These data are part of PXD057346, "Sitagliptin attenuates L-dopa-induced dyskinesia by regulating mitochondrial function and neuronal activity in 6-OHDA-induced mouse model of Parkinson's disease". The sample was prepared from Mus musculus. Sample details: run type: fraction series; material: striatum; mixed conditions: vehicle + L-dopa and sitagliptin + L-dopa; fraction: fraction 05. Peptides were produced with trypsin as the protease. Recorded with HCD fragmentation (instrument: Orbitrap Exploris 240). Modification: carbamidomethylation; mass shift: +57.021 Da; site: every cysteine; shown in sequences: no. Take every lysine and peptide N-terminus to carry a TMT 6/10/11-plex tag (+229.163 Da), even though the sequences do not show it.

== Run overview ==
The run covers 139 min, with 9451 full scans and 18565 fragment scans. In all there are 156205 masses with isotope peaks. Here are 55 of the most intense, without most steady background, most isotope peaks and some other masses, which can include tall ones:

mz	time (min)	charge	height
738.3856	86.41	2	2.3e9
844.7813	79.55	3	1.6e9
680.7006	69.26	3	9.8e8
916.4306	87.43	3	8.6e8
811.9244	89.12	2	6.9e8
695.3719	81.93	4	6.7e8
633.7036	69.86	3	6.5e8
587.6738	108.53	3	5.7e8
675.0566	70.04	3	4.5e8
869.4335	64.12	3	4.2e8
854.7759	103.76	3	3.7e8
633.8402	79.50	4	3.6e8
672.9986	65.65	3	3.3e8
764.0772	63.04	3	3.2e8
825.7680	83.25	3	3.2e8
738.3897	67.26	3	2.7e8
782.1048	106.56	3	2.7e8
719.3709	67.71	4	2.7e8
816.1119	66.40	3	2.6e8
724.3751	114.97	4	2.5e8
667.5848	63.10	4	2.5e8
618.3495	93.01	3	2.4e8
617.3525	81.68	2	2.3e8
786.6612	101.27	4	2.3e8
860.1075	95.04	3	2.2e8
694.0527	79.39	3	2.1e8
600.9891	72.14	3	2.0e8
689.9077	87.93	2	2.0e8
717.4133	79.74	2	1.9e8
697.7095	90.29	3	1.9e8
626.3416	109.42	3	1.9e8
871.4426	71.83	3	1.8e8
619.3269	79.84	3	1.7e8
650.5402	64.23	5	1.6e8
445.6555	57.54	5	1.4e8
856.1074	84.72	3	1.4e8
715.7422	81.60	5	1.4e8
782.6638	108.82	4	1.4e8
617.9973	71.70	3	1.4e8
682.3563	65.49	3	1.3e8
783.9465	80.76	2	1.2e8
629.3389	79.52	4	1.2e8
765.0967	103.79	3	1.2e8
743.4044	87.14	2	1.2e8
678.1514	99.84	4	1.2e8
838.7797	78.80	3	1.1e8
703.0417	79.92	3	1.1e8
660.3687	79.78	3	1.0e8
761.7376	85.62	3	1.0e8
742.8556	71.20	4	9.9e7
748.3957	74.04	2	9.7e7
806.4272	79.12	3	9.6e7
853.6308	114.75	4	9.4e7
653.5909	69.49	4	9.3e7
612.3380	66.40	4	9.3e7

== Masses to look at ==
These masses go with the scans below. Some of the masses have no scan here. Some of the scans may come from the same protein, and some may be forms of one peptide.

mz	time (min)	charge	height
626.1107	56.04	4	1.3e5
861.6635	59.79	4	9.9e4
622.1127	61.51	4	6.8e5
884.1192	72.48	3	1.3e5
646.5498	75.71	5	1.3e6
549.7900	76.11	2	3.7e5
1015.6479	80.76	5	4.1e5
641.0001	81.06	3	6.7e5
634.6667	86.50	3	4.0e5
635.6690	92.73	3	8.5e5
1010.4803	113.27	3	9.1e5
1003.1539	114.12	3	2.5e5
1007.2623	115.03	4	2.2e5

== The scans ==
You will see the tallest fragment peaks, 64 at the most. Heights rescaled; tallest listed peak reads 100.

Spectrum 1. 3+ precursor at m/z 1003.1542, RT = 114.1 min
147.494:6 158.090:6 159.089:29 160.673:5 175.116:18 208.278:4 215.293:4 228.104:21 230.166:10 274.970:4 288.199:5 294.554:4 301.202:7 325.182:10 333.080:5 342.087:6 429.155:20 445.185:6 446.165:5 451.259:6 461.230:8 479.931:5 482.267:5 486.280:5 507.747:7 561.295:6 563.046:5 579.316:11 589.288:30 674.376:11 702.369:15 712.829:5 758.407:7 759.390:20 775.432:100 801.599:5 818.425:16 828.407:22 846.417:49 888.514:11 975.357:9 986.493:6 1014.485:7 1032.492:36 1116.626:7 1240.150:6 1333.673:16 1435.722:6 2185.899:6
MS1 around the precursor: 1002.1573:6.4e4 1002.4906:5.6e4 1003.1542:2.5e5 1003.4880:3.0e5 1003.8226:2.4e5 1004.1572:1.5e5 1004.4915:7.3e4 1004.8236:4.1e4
Shortlist:
1. ACQLGSWPTDDLTGCDLIPVQYLR (high, 99%)
Peak labels:
y1-NH3 158.090
imm. W 159.089
y1 175.116
tag ion 230.166
y2 288.199
b1 301.202
PVQ internal 325.182
GCD internal 333.080
PTDD internal 429.155
TDDL internal 445.185
GCDL internal 446.165
y3 451.259
b2 461.230
a3 561.295
y4 579.316
b3 589.288
a4 674.376
b4 702.369
y6-NH3 758.407
b5 759.390
y6 775.432
a6 818.425
b6-H2O 828.407
b6 846.417
y7 888.514
b7-H2O 1014.485
b7 1032.492
y9 1116.626
y11 1333.673

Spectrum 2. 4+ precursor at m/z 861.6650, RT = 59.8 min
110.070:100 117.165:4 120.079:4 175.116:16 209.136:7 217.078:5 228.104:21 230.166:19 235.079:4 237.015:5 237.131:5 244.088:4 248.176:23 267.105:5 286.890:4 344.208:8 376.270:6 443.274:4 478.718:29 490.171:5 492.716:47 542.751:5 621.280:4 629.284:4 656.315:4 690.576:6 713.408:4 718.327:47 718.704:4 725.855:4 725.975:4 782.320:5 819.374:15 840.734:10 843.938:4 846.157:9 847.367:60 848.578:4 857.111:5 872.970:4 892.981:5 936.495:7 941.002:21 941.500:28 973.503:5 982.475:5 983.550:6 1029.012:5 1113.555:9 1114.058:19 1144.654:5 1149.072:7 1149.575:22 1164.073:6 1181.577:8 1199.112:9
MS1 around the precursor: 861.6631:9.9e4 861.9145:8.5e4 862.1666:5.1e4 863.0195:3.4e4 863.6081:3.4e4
Shortlist:
1. NVCDEHVASEEPAEKEDLLQQM[+15.9949]LER (fairly high, 90%)
Peak labels:
imm. H 110.070
y1 175.116
HV-CO internal 209.136
SE internal 217.078
tag ion 230.166
HV internal 237.131
EH internal 267.105
b1 344.208
b2 443.274
b6++ 492.716
b9++ 621.280
b4 718.327
a5 819.374
b5 847.367
y15-NH3++ 1029.012

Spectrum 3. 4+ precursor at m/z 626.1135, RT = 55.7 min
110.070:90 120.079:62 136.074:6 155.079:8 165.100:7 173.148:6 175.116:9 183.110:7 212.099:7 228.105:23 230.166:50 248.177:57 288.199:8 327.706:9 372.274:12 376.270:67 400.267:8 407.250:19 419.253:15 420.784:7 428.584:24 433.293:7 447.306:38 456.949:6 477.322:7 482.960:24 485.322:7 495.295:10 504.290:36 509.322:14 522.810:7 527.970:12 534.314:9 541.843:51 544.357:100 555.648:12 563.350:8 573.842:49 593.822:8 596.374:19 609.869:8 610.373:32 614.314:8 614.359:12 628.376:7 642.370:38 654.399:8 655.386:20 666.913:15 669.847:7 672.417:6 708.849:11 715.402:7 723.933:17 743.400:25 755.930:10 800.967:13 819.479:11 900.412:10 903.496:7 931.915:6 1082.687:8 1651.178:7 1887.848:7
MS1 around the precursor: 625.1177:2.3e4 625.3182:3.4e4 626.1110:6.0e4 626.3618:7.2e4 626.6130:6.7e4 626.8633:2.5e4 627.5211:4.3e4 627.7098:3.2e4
Shortlist:
1. AVM[+15.9949]KIEHLNATFQPAK (fairly high, 90%)
Peak labels:
imm. H 110.070
imm. F 120.079
tag ion 230.166
a2 372.274
y1 376.270
b2 400.267
b7+++ 428.584
y2 447.306
b9+++ 504.290
b5++ 509.322
b10+++ 527.970
y3 544.357
b6++ 573.842
b7++ 642.370
y4-H2O 654.399
y4-NH3 655.386
y4 672.417
b9++ 755.930
y5 819.479
y6-NH3 903.496
b6-CH4SO 1082.687

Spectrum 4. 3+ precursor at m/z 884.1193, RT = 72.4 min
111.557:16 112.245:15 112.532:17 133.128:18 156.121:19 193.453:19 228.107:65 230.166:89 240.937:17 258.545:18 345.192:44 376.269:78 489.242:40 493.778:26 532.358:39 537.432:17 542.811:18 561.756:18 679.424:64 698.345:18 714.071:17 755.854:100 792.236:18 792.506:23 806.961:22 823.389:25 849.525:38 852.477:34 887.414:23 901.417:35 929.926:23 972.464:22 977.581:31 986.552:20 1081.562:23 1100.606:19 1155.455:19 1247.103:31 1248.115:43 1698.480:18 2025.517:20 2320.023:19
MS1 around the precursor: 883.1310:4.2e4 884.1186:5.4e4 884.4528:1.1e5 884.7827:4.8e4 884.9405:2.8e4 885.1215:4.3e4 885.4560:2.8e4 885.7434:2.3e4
Shortlist:
1. DGSPYCEKDYQGLFGVK (high, 99%)
Peak labels:
tag ion 230.166
b1 345.192
y1 376.269
b3 489.242
y3 532.358
y4 679.424
b8++ 698.345
b9++ 755.854
y5 792.506
y10++ 806.961
y6 849.525
b11++ 901.417
b12++ 929.926
y7 977.581
y14++ 1081.562

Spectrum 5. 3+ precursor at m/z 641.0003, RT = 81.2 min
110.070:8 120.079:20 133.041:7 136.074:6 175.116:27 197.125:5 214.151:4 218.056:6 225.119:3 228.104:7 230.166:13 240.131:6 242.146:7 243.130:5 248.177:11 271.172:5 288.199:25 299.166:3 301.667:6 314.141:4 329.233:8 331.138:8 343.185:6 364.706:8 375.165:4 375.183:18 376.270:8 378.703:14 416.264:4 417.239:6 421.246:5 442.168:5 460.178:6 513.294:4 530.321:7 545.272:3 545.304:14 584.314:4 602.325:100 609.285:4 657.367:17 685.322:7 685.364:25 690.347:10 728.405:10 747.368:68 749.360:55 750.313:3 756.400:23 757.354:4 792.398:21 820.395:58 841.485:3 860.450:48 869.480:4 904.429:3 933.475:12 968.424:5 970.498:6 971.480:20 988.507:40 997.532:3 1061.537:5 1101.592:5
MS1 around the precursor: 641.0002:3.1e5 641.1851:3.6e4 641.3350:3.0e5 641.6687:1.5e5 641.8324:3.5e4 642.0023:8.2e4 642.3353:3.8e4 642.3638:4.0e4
Shortlist:
1. VSEGM[+15.9949]ALQLGCLELR (high, 99%)
Peak labels:
imm. C(cam) 133.041
y1 175.116
LQ-CO internal 214.151
GC internal 218.056
LE-H2O internal 225.119
tag ion 230.166
LQ internal 242.146
LE internal 243.130
y2-NH3 271.172
y2 288.199
QLG internal 299.166
b1 329.233
LGC internal 331.138
b2 416.264
y3 417.239
GCLE internal 460.178
y4-NH3 513.294
y4 530.321
b3 545.304
b4-H2O 584.314
b4 602.325
b5-CH4SO 685.364
y5 690.347
y6 747.368
b5 749.360
b6-CH4SO 756.400
a6 792.398
b6 820.395
y7 860.450
b7-CH4SO 869.480
b7 933.475
y8-H2O 970.498
y8-NH3 971.480
y8 988.507
b8-CH4SO 997.532
b8 1061.537
y9 1101.592

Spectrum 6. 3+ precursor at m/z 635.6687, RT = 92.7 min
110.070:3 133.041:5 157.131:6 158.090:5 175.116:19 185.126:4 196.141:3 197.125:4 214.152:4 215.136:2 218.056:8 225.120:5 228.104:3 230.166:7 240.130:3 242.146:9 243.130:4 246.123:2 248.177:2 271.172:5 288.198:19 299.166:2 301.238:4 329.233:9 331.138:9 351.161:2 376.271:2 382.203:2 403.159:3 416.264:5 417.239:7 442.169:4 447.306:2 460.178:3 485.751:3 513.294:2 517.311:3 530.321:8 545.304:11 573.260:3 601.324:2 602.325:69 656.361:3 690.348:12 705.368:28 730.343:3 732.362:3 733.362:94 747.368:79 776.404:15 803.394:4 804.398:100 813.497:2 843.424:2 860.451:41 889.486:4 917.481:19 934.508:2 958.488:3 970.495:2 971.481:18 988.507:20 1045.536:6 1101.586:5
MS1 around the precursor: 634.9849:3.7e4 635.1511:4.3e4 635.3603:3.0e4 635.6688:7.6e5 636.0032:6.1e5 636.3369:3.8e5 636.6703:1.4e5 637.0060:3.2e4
Compared with scan 5, this peptide measures about 15.99 Da lighter. The peaks in common include scan 5's y2, y3, y4, y5, y6, y7, y8 and y9. Shifted by that mass: scan 5's b5 to 733.362, b6 to 804.398, b7 to 917.481, b8 to 1045.536.
Shortlist:
1. VSEGMALQLGCLELR (high, 99%)
Peak labels:
imm. C(cam) 133.041
AL-CO internal 157.131
y1-NH3 158.090
y1 175.116
AL internal 185.126
LQ-CO internal 214.152
LE-CO internal 215.136
GC internal 218.056
LE-H2O internal 225.120
tag ion 230.166
LQ internal 242.146
LE internal 243.130
y2-NH3 271.172
y2 288.198
QLG internal 299.166
a1 301.238
b1 329.233
LGC internal 331.138
CLE internal 403.159
b2 416.264
y3 417.239
GCLE internal 460.178
y8-H2O++ 485.751
y4-NH3 513.294
a3 517.311
y4 530.321
b3 545.304
b4 602.325
y5 690.348
a5 705.368
y6-NH3 730.343
b5 733.362
y6 747.368
a6 776.404
b6 804.398
y7-NH3 843.424
y7 860.451
a7 889.486
b7 917.481
y8-H2O 970.495
y8-NH3 971.481
y8 988.507
b8 1045.536
y9 1101.586

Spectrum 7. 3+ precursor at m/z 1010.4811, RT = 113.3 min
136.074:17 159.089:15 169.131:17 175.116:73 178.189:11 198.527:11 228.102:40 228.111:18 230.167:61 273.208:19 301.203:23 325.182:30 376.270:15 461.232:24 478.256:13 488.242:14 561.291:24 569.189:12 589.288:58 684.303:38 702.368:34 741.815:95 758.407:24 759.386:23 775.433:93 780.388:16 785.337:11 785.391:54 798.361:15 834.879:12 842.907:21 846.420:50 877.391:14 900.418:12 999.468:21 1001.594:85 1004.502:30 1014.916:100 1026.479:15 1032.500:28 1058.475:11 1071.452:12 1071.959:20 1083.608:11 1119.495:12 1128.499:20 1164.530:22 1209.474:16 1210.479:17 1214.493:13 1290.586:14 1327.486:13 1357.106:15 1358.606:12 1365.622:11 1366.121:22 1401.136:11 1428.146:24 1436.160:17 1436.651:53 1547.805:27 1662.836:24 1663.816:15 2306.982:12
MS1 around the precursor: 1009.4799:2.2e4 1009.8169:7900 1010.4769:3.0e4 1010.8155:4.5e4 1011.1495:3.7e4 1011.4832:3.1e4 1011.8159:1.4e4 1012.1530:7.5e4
Shortlist:
1. ACQLGSWPTDDLTGCDLIPVQYLR with a sodium ion in place of a proton (+21.982 Da) (unlocalised) (low, 40%)
Peak labels:
imm. Y 136.074
imm. W 159.089
y1 175.116
tag ion 230.167
a1 273.208
b1 301.203
PVQ internal 325.182
b2 461.232
PVQY internal 488.242
a3 561.291
b3 589.288
b4 702.368
y6-NH3 758.407
b5 759.386
y6 775.433
b6 846.420
y15++ 900.418
y17++ 999.468
y8 1001.594
a7 1004.502
b7 1032.500
y20++ 1164.530
y13 1547.805
y14 1662.836

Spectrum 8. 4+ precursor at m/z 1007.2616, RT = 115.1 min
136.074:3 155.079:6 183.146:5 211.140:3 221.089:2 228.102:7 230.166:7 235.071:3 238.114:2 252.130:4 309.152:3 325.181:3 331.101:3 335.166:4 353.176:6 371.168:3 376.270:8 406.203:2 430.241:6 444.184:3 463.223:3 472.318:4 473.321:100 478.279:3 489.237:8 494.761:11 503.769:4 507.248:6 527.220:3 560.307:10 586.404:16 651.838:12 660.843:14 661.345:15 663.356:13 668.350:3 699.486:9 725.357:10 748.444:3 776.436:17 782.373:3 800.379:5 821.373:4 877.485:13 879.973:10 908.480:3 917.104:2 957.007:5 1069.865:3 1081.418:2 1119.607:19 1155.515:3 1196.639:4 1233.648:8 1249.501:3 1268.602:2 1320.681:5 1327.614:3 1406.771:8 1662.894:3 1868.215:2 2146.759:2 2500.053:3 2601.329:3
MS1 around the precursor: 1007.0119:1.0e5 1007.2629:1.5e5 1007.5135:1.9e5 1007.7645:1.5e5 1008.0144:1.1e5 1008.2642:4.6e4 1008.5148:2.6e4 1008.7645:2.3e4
Shortlist:
1. FTANITELNSMM[+15.9949]LSTAAAPGPPGTPICSSYLIPK selected as M+1 (low, 50%)
2. FTANITELNSM[+15.9949]MLSTAAAPGPPGTPICSSYLIPK selected as M+1 (low, 40%)
The site of the modification is ambiguous.
Peak labels for the leading candidate:
imm. Y 136.074
PG internal 155.079
PI-CO internal 183.146
PI internal 211.140
tag ion 230.166
PGP internal 252.130
GPPG internal 309.152
PPGT internal 353.176
PIC internal 371.168
y1 376.270
PGPPG internal 406.203
y2 473.321
b2 478.279
PGPPGT internal 507.248
y3 586.404
b4 663.356
y4 699.486
a5 748.444
b5 776.436
b6 877.485
y14++ 879.973
y15++ 908.480
y16++ 957.007
b8 1119.607
y8 1196.639
b9 1233.648
b10 1320.681
y10 1406.771

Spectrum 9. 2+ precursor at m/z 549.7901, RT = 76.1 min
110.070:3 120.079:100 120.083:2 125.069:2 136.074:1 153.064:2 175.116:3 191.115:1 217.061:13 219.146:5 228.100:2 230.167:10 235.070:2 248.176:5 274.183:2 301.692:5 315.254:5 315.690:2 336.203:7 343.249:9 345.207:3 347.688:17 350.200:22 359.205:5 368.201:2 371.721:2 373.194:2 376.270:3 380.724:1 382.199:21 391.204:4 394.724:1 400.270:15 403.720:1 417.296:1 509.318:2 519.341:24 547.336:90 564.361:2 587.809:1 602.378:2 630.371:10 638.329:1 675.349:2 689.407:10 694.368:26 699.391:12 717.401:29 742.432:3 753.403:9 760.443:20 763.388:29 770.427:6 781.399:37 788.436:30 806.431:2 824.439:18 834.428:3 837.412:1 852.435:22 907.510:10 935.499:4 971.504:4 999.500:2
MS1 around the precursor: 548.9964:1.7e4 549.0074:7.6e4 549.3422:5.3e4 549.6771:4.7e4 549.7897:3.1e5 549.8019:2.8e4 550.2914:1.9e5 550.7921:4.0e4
Shortlist: no reliable match

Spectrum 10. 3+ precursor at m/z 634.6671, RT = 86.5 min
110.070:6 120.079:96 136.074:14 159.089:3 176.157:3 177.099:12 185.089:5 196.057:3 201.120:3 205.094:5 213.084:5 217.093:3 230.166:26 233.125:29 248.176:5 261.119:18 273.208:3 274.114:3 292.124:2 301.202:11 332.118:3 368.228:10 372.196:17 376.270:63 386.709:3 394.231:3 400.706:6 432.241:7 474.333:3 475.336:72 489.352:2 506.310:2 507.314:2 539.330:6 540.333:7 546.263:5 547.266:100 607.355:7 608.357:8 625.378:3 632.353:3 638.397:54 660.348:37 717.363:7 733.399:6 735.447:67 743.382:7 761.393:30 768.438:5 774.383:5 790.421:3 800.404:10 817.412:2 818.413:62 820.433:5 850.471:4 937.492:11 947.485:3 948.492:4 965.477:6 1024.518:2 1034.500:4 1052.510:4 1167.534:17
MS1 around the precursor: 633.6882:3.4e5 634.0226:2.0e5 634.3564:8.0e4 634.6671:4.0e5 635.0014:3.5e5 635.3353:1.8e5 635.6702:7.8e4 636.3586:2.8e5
Shortlist:
1. AMDLTGFSDPYVK (high, 99%)
Peak labels:
imm. F 120.079
imm. Y 136.074
GF-CO internal 177.099
DP-CO internal 185.089
GF internal 205.094
DP internal 213.084
tag ion 230.166
PY-CO internal 233.125
PY internal 261.119
a1 273.208
GFS-H2O internal 274.114
GFS internal 292.124
b1 301.202
y4++ 368.228
y1 376.270
b2 432.241
y2 475.336
b3 547.266
a4 632.353
y3 638.397
b4 660.348
a5 733.399
y4 735.447
b5-H2O 743.382
b5 761.393
a6 790.421
b6-H2O 800.404
b6 818.413
y5 850.471
a7 937.492
b7 965.477
a8 1024.518
b8-H2O 1034.500
b8 1052.510
b9 1167.534

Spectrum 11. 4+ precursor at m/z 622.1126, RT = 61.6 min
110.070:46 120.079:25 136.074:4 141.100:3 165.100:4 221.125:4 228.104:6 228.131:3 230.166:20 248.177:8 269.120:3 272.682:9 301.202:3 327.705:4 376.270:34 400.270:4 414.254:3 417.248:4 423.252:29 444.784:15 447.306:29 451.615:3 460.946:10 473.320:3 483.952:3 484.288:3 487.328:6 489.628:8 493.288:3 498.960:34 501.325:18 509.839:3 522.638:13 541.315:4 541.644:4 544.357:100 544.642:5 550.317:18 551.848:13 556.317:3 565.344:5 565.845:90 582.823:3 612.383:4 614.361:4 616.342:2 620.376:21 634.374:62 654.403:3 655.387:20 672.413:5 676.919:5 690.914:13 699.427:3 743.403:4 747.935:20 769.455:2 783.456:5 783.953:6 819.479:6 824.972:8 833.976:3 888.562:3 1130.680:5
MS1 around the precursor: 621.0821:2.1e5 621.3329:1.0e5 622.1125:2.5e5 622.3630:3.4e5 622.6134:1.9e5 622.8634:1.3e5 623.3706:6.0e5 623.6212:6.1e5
Against scan 3, this peptide measures about 16.00 Da lighter. The peaks in common include that scan's b2, y1, y2, y3, y4 and y5. Shifted by that mass, divided by the ion's charge: scan 3's b5++ to 501.325, b6++ to 565.845, b7++ to 634.374, b7+++ to 423.252, b9++ to 747.935.
Shortlist:
1. AVMKIEHLNATFQPAK (high, 99%)
Peak labels:
imm. H 110.070
imm. F 120.079
LN internal 228.131
tag ion 230.166
y3++ 272.682
b1 301.202
y1 376.270
b2 400.270
b7+++ 423.252
b4++ 444.784
y2 447.306
b8+++ 460.946
b9+++ 498.960
b5++ 501.325
b10+++ 522.638
y3 544.357
b11+++ 556.317
b6++ 565.845
b7++ 634.374
y4-H2O 654.403
y4-NH3 655.387
y4 672.413
b8++ 690.914
b9++ 747.935
b10++ 783.456
b10++ 13C 783.953
y5 819.479
b11-H2O++ 824.972
b11++ 833.976
b4 888.562
b6 1130.680

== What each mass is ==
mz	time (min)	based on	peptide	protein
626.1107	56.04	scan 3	AVM[+15.9949]KIEHLNATFQPAK	Adap1
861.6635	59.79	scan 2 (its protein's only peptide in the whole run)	NVCDEHVASEEPAEKEDLLQQM[+15.9949]LER	Clcn6 (rests on one peptide)
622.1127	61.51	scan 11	AVMKIEHLNATFQPAK	Adap1
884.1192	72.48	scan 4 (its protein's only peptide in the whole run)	DGSPYCEKDYQGLFGVK	Ablim1 (rests on one peptide)
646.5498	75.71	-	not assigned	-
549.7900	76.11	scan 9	not assigned	-
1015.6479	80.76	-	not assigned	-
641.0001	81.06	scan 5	VSEGM[+15.9949]ALQLGCLELR	Ptk2b
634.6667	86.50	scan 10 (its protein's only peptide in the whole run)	AMDLTGFSDPYVK	Syt3 (rests on one peptide)
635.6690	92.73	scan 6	VSEGMALQLGCLELR	Ptk2b
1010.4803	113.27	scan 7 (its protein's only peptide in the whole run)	ACQLGSWPTDDLTGCDLIPVQYLR with a sodium ion in place of a proton (+21.982 Da) (unlocalised) (only a guess)	Grm5, if the peptide is right (rests on one peptide)
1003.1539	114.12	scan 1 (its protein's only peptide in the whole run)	ACQLGSWPTDDLTGCDLIPVQYLR	Grm5 (rests on one peptide)
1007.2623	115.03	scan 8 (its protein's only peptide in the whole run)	FTANITELNSMM[+15.9949]LSTAAAPGPPGTPICSSYLIPK selected as M+1 (site uncertain)	Grm5 (rests on one peptide)

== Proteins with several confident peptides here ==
- Scans 1 and 8: 2 peptides of Metabotropic glutamate receptor 5 (Grm5, Q3UVX5). These scans cover residues 550-573 and 1064-1097 of its 1203 residues. Scan 7 may belong here too.